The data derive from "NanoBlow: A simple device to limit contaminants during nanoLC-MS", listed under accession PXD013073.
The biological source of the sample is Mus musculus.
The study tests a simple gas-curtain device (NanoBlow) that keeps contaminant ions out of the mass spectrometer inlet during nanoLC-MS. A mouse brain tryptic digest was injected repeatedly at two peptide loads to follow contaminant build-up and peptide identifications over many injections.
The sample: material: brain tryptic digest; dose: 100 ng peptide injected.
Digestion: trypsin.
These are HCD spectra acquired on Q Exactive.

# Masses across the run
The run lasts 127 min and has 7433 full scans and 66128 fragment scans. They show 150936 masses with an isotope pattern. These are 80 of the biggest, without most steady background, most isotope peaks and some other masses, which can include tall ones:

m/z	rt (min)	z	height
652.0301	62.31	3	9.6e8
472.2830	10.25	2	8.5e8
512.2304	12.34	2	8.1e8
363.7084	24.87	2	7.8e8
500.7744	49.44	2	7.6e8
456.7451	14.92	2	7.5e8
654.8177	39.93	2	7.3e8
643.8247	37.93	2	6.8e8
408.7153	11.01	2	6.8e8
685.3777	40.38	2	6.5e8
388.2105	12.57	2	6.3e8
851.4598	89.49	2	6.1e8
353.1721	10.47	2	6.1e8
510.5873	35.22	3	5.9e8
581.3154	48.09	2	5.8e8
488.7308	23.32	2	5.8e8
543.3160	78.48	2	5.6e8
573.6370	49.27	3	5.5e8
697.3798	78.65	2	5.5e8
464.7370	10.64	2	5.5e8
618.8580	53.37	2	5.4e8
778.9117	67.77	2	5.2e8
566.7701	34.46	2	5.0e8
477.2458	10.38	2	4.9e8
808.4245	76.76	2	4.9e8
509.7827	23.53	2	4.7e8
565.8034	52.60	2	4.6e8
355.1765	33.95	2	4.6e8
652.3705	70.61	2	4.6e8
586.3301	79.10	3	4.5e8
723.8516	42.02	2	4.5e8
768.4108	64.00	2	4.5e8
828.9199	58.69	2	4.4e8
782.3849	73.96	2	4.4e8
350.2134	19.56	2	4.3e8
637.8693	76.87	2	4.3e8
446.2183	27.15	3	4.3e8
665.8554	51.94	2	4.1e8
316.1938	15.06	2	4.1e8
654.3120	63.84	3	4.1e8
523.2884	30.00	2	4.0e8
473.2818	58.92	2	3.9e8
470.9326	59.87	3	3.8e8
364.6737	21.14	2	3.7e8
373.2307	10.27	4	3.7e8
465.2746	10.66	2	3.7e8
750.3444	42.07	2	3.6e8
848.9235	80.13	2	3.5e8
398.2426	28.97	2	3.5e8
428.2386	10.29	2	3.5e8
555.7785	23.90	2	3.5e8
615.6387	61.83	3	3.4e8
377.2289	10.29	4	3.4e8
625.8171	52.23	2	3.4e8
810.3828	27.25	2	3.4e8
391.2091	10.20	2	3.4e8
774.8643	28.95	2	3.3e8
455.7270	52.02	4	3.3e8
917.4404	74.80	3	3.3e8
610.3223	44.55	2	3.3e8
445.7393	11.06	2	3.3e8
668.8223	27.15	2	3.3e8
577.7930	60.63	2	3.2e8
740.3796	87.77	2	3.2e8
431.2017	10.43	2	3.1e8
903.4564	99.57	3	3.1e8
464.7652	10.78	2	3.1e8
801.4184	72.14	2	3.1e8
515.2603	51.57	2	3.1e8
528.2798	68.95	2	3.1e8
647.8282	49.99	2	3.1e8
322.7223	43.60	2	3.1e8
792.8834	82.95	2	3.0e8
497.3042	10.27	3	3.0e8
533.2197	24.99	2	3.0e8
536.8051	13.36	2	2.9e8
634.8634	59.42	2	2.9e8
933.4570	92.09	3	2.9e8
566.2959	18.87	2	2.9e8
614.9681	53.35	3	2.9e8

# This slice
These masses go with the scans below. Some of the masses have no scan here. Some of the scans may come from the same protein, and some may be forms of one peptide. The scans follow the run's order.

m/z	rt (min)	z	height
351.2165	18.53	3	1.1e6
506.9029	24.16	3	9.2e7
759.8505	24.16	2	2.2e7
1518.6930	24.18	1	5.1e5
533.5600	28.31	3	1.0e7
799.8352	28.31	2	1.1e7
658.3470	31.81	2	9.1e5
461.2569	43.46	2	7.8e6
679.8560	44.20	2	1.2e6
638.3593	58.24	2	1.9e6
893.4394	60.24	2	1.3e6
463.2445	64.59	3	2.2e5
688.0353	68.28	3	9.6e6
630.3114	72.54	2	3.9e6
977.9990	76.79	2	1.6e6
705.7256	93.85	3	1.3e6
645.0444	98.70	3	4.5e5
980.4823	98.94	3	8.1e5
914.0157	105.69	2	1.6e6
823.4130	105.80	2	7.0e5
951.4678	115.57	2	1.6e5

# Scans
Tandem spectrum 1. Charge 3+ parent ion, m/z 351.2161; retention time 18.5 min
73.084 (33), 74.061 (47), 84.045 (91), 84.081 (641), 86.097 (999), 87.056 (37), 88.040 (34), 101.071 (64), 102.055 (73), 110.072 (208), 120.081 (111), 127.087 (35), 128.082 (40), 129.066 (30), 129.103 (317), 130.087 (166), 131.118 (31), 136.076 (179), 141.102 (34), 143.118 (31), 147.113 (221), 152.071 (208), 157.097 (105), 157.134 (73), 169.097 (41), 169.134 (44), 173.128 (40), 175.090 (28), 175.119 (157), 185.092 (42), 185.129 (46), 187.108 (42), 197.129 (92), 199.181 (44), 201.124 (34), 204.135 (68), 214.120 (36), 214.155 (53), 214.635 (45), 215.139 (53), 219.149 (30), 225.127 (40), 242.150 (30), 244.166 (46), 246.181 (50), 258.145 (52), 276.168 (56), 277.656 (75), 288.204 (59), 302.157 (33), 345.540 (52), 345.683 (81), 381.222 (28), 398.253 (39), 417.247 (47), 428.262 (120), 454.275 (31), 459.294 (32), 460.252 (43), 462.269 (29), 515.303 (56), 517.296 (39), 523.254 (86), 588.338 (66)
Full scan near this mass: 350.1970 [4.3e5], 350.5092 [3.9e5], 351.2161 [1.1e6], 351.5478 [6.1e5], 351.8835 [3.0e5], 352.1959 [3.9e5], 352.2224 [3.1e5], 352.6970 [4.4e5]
Fragment ions: y1²⁺ (74.061), Imm-K-NH3 (84.081), Imm-L/I (86.097), Imm-N (87.056), Imm-D (88.040), Imm-H (110.072), y1-H2O (129.103), y1-NH3 (130.087), y1 (147.113), y3²⁺ (173.128), y2 (246.181), prec-NH3³⁺ (345.540), b6-NH3²⁺ (345.683), y4 (459.294), y8²⁺ (462.269)
Assignment: KLDHVNVVK (prob. 99%)
From: Calcium/calmodulin-dependent protein kinase kinase 1 (Camkk1, Q8VBY2)

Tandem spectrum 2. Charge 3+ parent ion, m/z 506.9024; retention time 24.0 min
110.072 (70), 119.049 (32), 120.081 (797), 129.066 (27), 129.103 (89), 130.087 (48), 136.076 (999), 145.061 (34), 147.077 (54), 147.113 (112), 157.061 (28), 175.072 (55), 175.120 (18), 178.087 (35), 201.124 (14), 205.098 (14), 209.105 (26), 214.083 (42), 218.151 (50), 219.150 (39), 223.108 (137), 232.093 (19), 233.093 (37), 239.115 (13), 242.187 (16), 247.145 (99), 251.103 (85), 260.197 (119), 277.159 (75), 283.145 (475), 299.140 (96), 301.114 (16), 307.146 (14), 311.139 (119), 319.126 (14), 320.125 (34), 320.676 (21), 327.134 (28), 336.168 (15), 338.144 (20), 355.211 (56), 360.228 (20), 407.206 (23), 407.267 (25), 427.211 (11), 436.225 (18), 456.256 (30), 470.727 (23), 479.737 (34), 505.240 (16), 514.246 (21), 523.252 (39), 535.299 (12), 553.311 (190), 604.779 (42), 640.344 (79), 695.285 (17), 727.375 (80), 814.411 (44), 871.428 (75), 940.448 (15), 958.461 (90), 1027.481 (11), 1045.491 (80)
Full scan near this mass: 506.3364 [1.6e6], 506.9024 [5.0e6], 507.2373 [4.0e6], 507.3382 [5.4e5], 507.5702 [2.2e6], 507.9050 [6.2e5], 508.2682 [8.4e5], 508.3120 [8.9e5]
Fragment ions: Imm-H (110.072), Imm-F (120.081), y1-H2O (129.103), y1-NH3 (130.087), Imm-Y (136.076), int. SG (145.061), int. SS-CO (147.077), y1 (147.113), int. SS-H2O (157.061), int. SS (175.072), y2-NH3 (201.124), int. HA (209.105), int. SSG-H2O (214.083), y2 (218.151), int. YS-CO (223.108), int. SSG (232.093), int. YS-H2O (233.093), int. TH (239.115), int. YS (251.103), y5²⁺ (277.159), a2 (283.145), int. YY-CO (299.140), b2 (311.139), int. SSGS (319.126), y6²⁺ (320.676), int. YY (327.134), int. PTH (336.168), y3 (355.211), int. PTHA (407.206), y9-H2O²⁺ (427.211), y4 (456.256), y10-H2O²⁺ (470.727), y10²⁺ (479.737), y11-H2O²⁺ (514.246), y11²⁺ (523.252), y5-H2O (535.299), y5 (553.311), y12²⁺ (604.779), y6 (640.344), y7 (727.375), y8 (814.411), y9 (871.428), y10-H2O (940.448), y10 (958.461), y11-H2O (1027.481), y11 (1045.491)
Assignment: FYYSSGSSSPTHAK (prob. 99%)
From: Claudin-11 (Cldn11, Q60771)

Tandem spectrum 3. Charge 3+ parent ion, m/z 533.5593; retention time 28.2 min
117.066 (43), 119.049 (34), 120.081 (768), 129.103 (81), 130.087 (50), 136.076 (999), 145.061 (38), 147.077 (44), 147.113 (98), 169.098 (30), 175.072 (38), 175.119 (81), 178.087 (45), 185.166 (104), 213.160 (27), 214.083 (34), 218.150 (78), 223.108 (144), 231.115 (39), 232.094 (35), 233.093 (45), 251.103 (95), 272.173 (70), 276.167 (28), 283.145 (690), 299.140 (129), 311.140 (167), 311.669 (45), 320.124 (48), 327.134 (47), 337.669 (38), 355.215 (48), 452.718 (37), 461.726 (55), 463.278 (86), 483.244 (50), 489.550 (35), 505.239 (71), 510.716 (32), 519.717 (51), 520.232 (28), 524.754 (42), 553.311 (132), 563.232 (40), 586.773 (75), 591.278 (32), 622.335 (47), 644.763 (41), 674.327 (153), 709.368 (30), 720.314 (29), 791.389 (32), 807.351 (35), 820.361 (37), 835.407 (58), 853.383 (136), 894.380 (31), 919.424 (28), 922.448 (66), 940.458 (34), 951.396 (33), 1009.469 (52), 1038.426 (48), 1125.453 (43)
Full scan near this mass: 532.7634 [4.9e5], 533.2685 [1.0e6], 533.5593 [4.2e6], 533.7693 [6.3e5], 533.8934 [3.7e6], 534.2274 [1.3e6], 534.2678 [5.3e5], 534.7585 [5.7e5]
Against scan 2, the neutral mass is about 79.97 Da heavier. Shared peaks include scan 2's b2, y1, y2, y3 and y5. Shifted by that mass: that scan's y6 to 720.314, y7 to 807.351, y8 to 894.380, y9 to 951.396, y10 to 1038.426.
Fragment ions: int. SG-CO (117.066), Imm-F (120.081), y1-H2O (129.103), y1-NH3 (130.087), Imm-Y (136.076), int. SG (145.061), int. SS-CO (147.077), y1 (147.113), int. SS (175.072), int. SSG-H2O (214.083), y2 (218.150), int. YS-CO (223.108), int. SSG (232.094), int. YS-H2O (233.093), int. YS (251.103), a2 (283.145), int. YY-CO (299.140), b2 (311.140), y6-H3PO4²⁺ (311.669), int. YY (327.134), y3 (355.215), y10-H2O²⁺ (510.716), y10²⁺ (519.717), y5 (553.311), y11²⁺ (563.232), y6-H3PO4 (622.335), y12²⁺ (644.763), y7-H3PO4 (709.368), y6 (720.314), y7 (807.351), y8 (894.380), y10-H3PO4 (940.458), y9 (951.396), y10 (1038.426), y11 (1125.453)
Assignment: FYYSSGSSS[Phospho]PTHAK (prob. 99%)
From: Claudin-11 (Cldn11, Q60771)

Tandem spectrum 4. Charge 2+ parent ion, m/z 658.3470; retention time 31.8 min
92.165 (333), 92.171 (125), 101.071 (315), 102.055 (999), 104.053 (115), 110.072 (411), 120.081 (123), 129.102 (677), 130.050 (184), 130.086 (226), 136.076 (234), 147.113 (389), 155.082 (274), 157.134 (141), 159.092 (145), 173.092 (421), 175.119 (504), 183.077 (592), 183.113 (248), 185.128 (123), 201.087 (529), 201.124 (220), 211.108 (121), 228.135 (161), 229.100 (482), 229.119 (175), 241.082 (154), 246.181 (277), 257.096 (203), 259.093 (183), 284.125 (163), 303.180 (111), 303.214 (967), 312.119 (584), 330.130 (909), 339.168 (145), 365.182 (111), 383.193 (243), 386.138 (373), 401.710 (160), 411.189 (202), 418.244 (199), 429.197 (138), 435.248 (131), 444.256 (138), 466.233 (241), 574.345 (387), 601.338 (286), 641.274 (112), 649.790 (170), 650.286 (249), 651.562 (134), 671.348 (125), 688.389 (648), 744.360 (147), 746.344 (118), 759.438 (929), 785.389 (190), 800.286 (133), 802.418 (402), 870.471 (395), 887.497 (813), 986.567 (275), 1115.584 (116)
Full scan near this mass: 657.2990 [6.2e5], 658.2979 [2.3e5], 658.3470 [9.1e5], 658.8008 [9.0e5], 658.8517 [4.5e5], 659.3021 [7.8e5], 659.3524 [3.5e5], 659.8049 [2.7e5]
Fragment ions: Imm-Q (101.071), a1 (102.055), y1-H2O (129.102), y1-NH3 (130.086), y1 (147.113), int. AI-CO (157.134), a2 (173.092), b2-H2O (183.077), int. AI (185.128), b2 (201.087), int. EV-CO (201.124), int. EV-H2O (211.108), int. VQ (228.135), int. EV (229.119), y2 (246.181), b3-H2O (312.119), b3 (330.130), b4-H2O (411.189), b4 (429.197), y9-H2O²⁺ (435.248), y9²⁺ (444.256), y7 (688.389), y8 (759.438), y9-NH3 (870.471), y9 (887.497), y10 (986.567)
Assignment: EAEVQANSGAIVK (prob. 99%)
From: Spectrin alpha chain, non-erythrocytic 1 (Sptan1, P16546)

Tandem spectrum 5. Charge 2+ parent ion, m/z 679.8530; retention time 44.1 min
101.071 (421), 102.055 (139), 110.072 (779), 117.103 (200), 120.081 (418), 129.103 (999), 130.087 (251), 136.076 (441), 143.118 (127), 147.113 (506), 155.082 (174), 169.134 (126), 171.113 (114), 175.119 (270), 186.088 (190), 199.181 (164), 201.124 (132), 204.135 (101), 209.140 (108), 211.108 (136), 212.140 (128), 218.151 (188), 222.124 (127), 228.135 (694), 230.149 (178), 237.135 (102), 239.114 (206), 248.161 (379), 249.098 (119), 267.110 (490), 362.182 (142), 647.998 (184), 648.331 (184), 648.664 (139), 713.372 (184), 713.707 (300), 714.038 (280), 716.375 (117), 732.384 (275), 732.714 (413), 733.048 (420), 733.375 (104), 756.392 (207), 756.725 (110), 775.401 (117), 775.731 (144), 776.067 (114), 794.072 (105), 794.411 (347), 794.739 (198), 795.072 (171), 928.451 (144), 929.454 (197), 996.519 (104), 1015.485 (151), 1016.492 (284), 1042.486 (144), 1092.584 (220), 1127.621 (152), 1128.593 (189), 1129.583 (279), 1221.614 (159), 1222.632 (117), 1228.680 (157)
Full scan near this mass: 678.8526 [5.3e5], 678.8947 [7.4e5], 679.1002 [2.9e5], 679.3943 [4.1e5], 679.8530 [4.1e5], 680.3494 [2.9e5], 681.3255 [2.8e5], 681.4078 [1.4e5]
Fragment ions: Imm-Q (101.071), Imm-E (102.055), Imm-H (110.072), y1-H2O (129.103), y1-NH3 (130.087), Imm-Y (136.076), y1 (147.113), y2-NH3 (201.124), y2 (218.151), a2 (239.114), b2-H2O (249.098), b2 (267.110), b3-H2O (362.182), b8 (1042.486), y9 (1092.584)
Assignment: HEIQIYEEVAK (prob. 99%)
From: Protein PALS2 (Pals2, Q9JLB0)

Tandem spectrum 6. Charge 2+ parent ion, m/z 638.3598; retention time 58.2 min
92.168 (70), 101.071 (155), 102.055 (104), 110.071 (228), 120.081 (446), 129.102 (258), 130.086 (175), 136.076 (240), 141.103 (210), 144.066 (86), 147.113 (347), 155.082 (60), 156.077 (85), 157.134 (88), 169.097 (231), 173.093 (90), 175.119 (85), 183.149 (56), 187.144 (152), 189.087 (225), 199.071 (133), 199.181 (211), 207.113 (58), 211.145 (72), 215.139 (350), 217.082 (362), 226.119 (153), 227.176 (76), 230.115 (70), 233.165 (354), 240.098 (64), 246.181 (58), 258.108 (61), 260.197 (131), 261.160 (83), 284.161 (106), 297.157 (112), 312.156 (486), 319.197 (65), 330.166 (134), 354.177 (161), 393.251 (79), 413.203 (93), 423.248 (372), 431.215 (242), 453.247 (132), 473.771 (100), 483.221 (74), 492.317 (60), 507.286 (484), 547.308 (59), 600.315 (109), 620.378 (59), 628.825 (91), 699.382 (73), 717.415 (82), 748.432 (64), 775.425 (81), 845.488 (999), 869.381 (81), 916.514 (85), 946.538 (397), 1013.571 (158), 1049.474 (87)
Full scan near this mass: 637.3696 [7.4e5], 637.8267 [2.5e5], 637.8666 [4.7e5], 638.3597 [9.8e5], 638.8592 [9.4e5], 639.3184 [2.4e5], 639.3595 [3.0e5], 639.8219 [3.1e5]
Fragment ions: Imm-Q (101.071), Imm-F (120.081), y1-H2O (129.102), y1-NH3 (130.086), y1 (147.113), int. TI-CO (187.144), a2 (189.087), b2-H2O (199.071), int. TI (215.139), b2 (217.082), int. PQ (226.119), y2 (246.181), b3-H2O (312.156), b3 (330.166), int. PQQ (354.177), y3 (393.251), b4-H2O (413.203), y7²⁺ (423.248), b4 (431.215), int. PQQV (453.247), y8²⁺ (473.771), y4 (492.317), int. PQQVF (600.315), y5 (620.378), int. PQQVFV (699.382), y6 (748.432), y7 (845.488), y8 (946.538)
Assignment: DTITPQQVFVK (prob. 99%)
From: a variant or close relative of Protein PALS2 (Pals2, Q9JLB0)

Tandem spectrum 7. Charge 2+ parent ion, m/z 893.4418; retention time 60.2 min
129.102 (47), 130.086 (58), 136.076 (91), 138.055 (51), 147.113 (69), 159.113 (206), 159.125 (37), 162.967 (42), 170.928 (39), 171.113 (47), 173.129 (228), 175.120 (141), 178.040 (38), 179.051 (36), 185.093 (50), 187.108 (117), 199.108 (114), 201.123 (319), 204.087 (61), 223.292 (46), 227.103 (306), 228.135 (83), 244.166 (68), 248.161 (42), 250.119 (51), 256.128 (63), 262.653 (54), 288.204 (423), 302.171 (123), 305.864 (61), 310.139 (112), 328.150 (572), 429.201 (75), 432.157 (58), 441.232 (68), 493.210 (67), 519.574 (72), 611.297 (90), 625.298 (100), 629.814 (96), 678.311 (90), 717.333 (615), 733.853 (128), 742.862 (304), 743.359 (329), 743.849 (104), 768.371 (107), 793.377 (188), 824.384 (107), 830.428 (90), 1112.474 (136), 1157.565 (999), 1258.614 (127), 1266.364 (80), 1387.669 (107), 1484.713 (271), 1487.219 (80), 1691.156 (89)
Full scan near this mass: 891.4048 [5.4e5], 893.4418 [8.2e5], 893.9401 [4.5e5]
Fragment ions: int. TP-CO (171.113), a2 (173.129), y1 (175.120), int. TP (199.108), b2 (201.123), int. PE (227.103), y2 (288.204), b3 (302.171), int. TPE-H2O (310.139), int. TPE (328.150), int. TPET (429.201), b6-H2O (611.297), y11²⁺ (629.814), y6 (717.333), y13-H2O²⁺ (733.853), y13²⁺ (742.862), y13²⁺ M+1 (743.359), y14²⁺ (793.377), y7 (830.428), y10 (1157.565), y11 (1258.614), y12 (1387.669), y13 (1484.713)
Assignment: SITPETPTEIPC[Carbamidomethyl]GDIR (prob. 99%)
From: Sodium-dependent serotonin transporter (Slc6a4, Q60857)

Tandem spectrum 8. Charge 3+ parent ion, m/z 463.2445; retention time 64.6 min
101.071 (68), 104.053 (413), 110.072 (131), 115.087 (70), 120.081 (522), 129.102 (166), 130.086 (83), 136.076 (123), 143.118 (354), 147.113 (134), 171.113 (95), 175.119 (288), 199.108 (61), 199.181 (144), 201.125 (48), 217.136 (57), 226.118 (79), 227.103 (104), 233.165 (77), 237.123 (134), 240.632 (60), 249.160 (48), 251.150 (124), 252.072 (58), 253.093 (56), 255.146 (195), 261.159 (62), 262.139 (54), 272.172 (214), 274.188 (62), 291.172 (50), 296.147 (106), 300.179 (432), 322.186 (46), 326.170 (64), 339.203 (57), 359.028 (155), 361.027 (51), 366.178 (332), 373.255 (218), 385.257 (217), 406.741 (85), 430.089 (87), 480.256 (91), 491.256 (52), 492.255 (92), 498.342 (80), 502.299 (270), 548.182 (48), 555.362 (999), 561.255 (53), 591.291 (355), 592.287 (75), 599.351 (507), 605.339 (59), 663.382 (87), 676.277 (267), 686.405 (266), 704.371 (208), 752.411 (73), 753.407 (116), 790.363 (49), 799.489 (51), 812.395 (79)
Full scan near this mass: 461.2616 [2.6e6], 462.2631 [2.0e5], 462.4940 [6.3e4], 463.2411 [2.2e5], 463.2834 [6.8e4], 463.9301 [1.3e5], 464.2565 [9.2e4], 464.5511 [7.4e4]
Fragment ions: Imm-M (104.053), y1 (175.119), y2 (274.188), y5-H2O²⁺ (291.172), y5²⁺ (300.179), int. DLP (326.170), y3 (373.255), y4 (502.299), int. MWDD (548.182), b4 (561.255), y5 (599.351), b5 (676.277)
Assignment: KMWDDLPEVVR (prob. 99%)
From: D-beta-hydroxybutyrate dehydrogenase, mitochondrial (Bdh1, Q80XN0)
Probably mixed in: LHDPQLMGIIPR (3+, m/z 463.93): b2 (251.150), y2 (272.172), b3 (366.178), y3 (385.257), y4 (498.342), y5 (555.362), b5 (591.291), y6 (686.405), b6 (704.371), y7 (799.489)

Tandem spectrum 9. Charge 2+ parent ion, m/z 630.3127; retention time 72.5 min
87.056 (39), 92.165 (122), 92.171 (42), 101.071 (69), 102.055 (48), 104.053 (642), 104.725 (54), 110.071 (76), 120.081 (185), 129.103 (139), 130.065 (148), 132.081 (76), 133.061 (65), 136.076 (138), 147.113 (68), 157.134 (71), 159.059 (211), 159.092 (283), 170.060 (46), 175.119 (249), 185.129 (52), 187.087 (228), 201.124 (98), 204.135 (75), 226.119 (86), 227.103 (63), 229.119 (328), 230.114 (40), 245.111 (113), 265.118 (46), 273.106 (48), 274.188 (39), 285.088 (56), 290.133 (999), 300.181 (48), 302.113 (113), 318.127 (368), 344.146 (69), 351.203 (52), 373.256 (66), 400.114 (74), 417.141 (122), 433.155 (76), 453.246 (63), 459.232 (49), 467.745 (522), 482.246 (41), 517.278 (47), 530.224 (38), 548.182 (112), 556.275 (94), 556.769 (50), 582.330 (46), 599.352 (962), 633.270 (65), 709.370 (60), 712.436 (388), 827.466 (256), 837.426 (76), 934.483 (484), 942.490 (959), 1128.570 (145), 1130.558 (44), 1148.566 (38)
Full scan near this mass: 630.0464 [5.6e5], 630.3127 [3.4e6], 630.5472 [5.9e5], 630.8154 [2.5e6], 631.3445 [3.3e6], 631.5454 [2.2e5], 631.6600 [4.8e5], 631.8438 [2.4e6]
Against scan 8, this peptide measures about 128.10 Da lighter. Shared peaks include that scan's y1, y2, y3, y5 and y5²⁺. Shifted by that mass: that scan's b4 to 433.155 (b3 here), b5 to 548.182 (b4 here).
Fragment ions: Imm-E (102.055), Imm-M (104.053), Imm-W (159.092), y1 (175.119), int. DL-CO (201.124), int. PE (227.103), int. DL (229.119), y2 (274.188), a2 (290.133), y5²⁺ (300.181), int. WD (302.113), b2 (318.127), int. DDL (344.146), y3 (373.256), int. WDD (417.141), b3 (433.155), int. WDDL (530.224), b4 (548.182), y9-NH3²⁺ (556.275), y5-NH3 (582.330), y5 (599.352), y6 (712.436), y7 (827.466), y8 (942.490), y9 (1128.570)
Assignment: MWDDLPEVVR (prob. 99%)
From: D-beta-hydroxybutyrate dehydrogenase, mitochondrial (Bdh1, Q80XN0)

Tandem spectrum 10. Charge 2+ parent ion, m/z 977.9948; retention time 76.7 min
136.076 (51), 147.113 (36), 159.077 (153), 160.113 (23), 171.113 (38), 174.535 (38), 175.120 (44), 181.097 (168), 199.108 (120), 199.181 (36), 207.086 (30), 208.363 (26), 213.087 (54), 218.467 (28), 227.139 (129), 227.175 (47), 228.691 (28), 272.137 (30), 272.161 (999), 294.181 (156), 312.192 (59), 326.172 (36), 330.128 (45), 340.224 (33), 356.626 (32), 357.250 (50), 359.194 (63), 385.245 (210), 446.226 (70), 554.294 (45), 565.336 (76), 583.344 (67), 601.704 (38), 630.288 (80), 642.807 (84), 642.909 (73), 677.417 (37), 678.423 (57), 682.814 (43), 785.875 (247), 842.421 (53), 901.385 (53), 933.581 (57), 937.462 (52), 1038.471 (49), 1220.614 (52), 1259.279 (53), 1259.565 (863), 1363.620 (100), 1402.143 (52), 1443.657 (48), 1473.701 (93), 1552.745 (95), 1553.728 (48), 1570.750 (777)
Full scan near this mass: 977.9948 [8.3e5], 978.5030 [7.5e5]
Fragment ions: y1 (147.113), b2 (159.077), int. PT-CO (171.113), int. PT-H2O (181.097), int. PT (199.108), int. LL-CO (199.181), int. PD (213.087), int. LL (227.175), b3 (272.161), int. LPT-H2O (294.181), int. LPT (312.192), a4 (357.250), y3 (359.194), b4 (385.245), y4 (446.226), b6-H2O (565.336), b6 (583.344), y11²⁺ (630.288), b7-H2O (678.423), y14²⁺ (785.875), y15²⁺ (842.421), y11 (1259.565), y13 (1473.701), y14-H2O (1552.745), y14-NH3 (1553.728), y14 (1570.750)
Assignment: SALLPTIPETEDEISPDK (prob. 99%)
From: Protein cereblon (Crbn, Q8C7D2)

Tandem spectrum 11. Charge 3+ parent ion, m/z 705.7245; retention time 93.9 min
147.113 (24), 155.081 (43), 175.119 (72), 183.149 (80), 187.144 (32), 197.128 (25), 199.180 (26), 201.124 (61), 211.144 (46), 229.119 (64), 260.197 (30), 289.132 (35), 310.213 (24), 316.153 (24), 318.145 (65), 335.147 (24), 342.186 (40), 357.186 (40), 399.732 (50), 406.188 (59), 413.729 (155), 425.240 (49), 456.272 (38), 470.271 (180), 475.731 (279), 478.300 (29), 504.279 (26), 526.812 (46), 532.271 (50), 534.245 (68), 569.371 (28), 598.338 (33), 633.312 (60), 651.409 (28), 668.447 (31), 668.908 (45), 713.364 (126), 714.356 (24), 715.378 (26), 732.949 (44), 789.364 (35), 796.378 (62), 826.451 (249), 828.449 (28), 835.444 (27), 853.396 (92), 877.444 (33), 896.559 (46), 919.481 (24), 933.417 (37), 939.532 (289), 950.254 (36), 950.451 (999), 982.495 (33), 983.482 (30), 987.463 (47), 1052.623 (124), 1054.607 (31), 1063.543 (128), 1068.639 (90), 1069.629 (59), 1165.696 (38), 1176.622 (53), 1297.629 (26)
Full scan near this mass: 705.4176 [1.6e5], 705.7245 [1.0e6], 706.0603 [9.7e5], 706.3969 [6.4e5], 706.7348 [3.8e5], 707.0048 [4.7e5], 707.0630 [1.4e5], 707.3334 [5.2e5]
Fragment ions: int. PG (155.081), y1 (175.119), int. PL-CO (183.149), int. DI-CO (201.124), int. PL (211.144), int. DI (229.119), b2 (289.132), int. PLV (310.213), int. PGY (318.145), y2 (335.147), b6²⁺ (357.186), y3 (406.188), b7²⁺ (413.729), int. PLVD (425.240), b8²⁺ (470.271), y8²⁺ (475.731), b9²⁺ (526.812), y9²⁺ (532.271), y4 (534.245), b5 (598.338), y5 (633.312), int. PLVDIL (651.409), b6 (713.364), y6 (796.378), b7 (826.451), y7 (853.396), y8-NH3 (933.417), b8 (939.532), y8 (950.451), b9 (1052.623), y9 (1063.543), b10 (1165.696), y10 (1176.622)
Assignment: C[Carbamidomethyl]KPLVDILILPGYVQAC[Carbamidomethyl]R (prob. 99%)
From: Claudin-11 (Cldn11, Q60771)

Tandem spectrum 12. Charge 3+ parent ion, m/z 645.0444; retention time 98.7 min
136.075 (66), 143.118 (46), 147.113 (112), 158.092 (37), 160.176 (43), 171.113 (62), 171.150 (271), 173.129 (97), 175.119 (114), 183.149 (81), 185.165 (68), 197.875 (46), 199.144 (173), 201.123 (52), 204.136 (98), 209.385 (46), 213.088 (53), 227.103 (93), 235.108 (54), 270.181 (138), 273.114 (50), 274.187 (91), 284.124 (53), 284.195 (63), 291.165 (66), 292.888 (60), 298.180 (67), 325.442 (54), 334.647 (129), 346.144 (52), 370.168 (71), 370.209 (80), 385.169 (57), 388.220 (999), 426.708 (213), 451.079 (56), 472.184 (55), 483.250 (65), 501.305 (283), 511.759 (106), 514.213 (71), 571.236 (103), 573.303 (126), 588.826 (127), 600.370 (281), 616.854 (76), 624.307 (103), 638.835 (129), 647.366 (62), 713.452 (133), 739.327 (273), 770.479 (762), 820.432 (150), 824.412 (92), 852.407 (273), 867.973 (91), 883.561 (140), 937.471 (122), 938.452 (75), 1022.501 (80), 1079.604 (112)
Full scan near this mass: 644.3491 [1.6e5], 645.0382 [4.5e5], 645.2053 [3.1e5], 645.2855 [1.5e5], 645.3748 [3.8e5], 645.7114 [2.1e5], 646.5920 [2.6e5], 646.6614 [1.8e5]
Fragment ions: int. LG-CO (143.118), y1 (147.113), int. LG (171.113), a2 (171.150), b2 (199.144), y2 (204.136), int. PE (227.103), int. GLV (270.181), int. PEG (284.124), int. LLG (284.195), y3 (291.165), y4-H2O (370.209), int. PEGT (385.169), y4 (388.220), y5 (501.305), int. PEGTE (514.213), int. PEGTEG (571.236), y6 (600.370), y7 (713.452), y8 (770.479), y18²⁺ (867.973), y9 (883.561), b10 (937.471)
Assignment: VVPEGTEGPALLGLVLPSGK (prob. 99%)
From: Erythrocyte membrane protein band 4.1 like 1 (Epb41l1, E9PV14)

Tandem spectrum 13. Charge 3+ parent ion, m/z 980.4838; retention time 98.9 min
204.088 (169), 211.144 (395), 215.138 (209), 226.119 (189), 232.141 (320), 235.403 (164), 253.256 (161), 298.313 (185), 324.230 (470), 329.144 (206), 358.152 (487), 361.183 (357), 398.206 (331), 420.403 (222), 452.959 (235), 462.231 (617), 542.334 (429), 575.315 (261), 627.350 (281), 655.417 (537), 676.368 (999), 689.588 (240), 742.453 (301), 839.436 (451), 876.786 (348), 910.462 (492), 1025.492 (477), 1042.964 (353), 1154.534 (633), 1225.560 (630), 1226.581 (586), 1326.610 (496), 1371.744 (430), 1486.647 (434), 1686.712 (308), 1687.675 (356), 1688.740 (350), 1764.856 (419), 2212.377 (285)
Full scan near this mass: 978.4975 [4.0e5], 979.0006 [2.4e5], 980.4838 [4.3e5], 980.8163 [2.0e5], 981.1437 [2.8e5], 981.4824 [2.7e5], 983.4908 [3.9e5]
Fragment ions: b2 (211.144), int. TL (215.138), y2 (232.141), b3 (324.230), int. QAE (329.144), y3 (361.183), int. PTAQ (398.206), y4 (462.231), b5 (542.334), y5 (575.315), b6 (655.417), y6 (676.368), b7 (742.453), y7 (839.436), y8 (910.462), y9 (1025.492), y10 (1154.534), y11 (1225.560), y12 (1326.610), y13 (1486.647), y15 (1686.712)
Assignment: PIIFALSNPTAQAEC[Carbamidomethyl]TAEDAYTLTEGR (prob. 99%)
From: NAD-dependent malic enzyme, mitochondrial (Me2, Q99KE1)

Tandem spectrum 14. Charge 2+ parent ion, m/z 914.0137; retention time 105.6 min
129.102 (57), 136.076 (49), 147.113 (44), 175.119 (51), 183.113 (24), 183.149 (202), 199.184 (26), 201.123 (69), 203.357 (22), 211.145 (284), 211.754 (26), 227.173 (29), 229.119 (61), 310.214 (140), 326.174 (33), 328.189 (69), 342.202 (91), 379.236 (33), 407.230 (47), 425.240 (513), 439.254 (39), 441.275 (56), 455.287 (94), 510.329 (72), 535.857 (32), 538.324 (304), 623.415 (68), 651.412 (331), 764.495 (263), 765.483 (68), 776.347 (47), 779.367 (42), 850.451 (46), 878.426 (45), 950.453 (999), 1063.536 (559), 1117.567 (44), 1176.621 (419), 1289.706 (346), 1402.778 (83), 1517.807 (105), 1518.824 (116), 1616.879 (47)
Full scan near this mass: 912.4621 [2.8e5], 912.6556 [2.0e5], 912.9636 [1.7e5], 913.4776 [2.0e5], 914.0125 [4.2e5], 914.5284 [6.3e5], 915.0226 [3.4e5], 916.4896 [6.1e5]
Against scan 11, the neutral mass is about 288.14 Da lighter. The peaks in common include scan 11's y1, y8, y9 and y10. Shifted by that mass: scan 11's b7 to 538.324 (b5 here), b9 to 764.495 (b7 here).
Fragment ions: Imm-Y (136.076), y1 (175.119), a2 (183.149), int. DI-CO (201.123), b2 (211.145), int. DI (229.119), b3 (310.214), int. LVD (328.189), int. DIL (342.202), b4-H2O (407.230), b4 (425.240), int. LVDI (441.275), int. DILI (455.287), a5 (510.329), b5 (538.324), a6 (623.415), b6 (651.412), b7 (764.495), y8 (950.453), y9 (1063.536), y10 (1176.621), y11 (1289.706), y12 (1402.778), y13 (1517.807), y14 (1616.879)
Assignment: PLVDILILPGYVQAC[Carbamidomethyl]R (prob. 99%)
From: Claudin-11 (Cldn11, Q60771)

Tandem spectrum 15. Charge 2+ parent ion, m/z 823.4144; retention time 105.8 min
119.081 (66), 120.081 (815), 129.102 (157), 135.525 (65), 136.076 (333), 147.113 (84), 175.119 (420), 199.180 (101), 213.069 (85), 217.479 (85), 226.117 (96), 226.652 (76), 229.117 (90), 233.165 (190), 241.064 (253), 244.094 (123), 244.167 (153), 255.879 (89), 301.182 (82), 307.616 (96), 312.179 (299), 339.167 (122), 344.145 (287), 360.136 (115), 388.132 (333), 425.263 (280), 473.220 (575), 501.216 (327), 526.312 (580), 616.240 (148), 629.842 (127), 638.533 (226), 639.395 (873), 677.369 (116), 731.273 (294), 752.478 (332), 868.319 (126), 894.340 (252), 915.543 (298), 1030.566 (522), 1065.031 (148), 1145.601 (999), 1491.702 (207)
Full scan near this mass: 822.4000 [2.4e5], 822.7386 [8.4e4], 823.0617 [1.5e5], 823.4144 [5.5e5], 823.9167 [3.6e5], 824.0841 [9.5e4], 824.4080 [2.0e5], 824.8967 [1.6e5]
Fragment ions: Imm-F (120.081), Imm-Y (136.076), y1 (175.119), a2 (213.069), int. ID (229.117), b2 (241.064), y2 (312.179), int. IDD (344.145), a3 (360.136), b3 (388.132), y3 (425.263), a4 (473.220), b4 (501.216), y4 (526.312), b5 (616.240), y10²⁺ (629.842), y5 (639.395), b6 (731.273), y6 (752.478), b7 (894.340), y7 (915.543), y8 (1030.566), y9 (1145.601)
Assignment: C[Pyro-carbamidomethyl]PFIDDYILTLHR (prob. 75%)
From: Calcium/calmodulin-dependent protein kinase kinase 1 (Camkk1, Q8VBY2), if the peptide is right

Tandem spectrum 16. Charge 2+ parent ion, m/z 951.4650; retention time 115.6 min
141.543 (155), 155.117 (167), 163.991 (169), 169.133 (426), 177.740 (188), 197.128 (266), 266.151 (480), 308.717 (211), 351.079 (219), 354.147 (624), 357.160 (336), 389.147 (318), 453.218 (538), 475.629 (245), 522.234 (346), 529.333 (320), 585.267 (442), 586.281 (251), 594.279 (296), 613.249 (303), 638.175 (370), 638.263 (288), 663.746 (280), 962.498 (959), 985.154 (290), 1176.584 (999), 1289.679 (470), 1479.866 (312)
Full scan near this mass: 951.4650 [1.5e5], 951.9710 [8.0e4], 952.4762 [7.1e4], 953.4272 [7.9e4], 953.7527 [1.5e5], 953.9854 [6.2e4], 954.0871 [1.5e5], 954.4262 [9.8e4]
Fragment ions: b3 (354.147), int. PVC[Carbamidomethyl] (357.160), int. C[Carbamidomethyl]ID (389.147), b4 (453.218), int. PVC[Carbamidomethyl]ID (585.267), b5 (613.249), y9 (962.498), y11 (1176.584), y12 (1289.679)
Assignment: C[Pyro-carbamidomethyl]LPVC[Carbamidomethyl]IDVGTDNMALLK (prob. 40%)
From: NAD-dependent malic enzyme, mitochondrial (Me2, Q99KE1), if the peptide is right

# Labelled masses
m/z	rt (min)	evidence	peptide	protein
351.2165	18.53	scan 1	KLDHVNVVK	Camkk1
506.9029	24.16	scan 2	FYYSSGSSSPTHAK	Cldn11
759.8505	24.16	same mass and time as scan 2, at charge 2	FYYSSGSSSPTHAK	Cldn11
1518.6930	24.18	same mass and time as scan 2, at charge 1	FYYSSGSSSPTHAK	Cldn11
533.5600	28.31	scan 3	FYYSSGSSS[Phospho]PTHAK	Cldn11
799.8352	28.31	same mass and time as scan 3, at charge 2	FYYSSGSSS[Phospho]PTHAK	Cldn11
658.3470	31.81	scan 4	EAEVQANSGAIVK	Sptan1
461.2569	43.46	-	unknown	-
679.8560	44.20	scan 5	HEIQIYEEVAK	Pals2
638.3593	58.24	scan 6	DTITPQQVFVK	a variant or close relative of Pals2
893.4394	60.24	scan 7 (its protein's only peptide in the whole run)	SITPETPTEIPC[Carbamidomethyl]GDIR	Slc6a4 (rests on one peptide)
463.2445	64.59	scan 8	KMWDDLPEVVR	Bdh1
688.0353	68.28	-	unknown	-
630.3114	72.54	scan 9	MWDDLPEVVR	Bdh1
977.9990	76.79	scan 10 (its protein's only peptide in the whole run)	SALLPTIPETEDEISPDK	Crbn (rests on one peptide)
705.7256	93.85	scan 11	C[Carbamidomethyl]KPLVDILILPGYVQAC[Carbamidomethyl]R	Cldn11
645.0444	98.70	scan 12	VVPEGTEGPALLGLVLPSGK	Epb41l1
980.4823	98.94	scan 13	PIIFALSNPTAQAEC[Carbamidomethyl]TAEDAYTLTEGR	Me2
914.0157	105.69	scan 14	PLVDILILPGYVQAC[Carbamidomethyl]R	Cldn11
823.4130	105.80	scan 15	C[Pyro-carbamidomethyl]PFIDDYILTLHR (uncertain)	Camkk1, if the peptide is right
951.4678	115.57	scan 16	C[Pyro-carbamidomethyl]LPVC[Carbamidomethyl]IDVGTDNMALLK (only a guess)	Me2, if the peptide is right

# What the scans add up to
- Scans 2, 3, 11 and 14: 3 peptides of Claudin-11 (Cldn11, Q60771). These scans cover residues 65-82 and 190-203 of its 207 residues.
- Scans 5 and 6: 2 peptides of Protein PALS2 (Pals2, Q9JLB0) or of its close relatives.
- Scans 8 and 9: 2 peptides of D-beta-hydroxybutyrate dehydrogenase, mitochondrial (Bdh1, Q80XN0). These scans cover residues 259-269 of its 343 residues.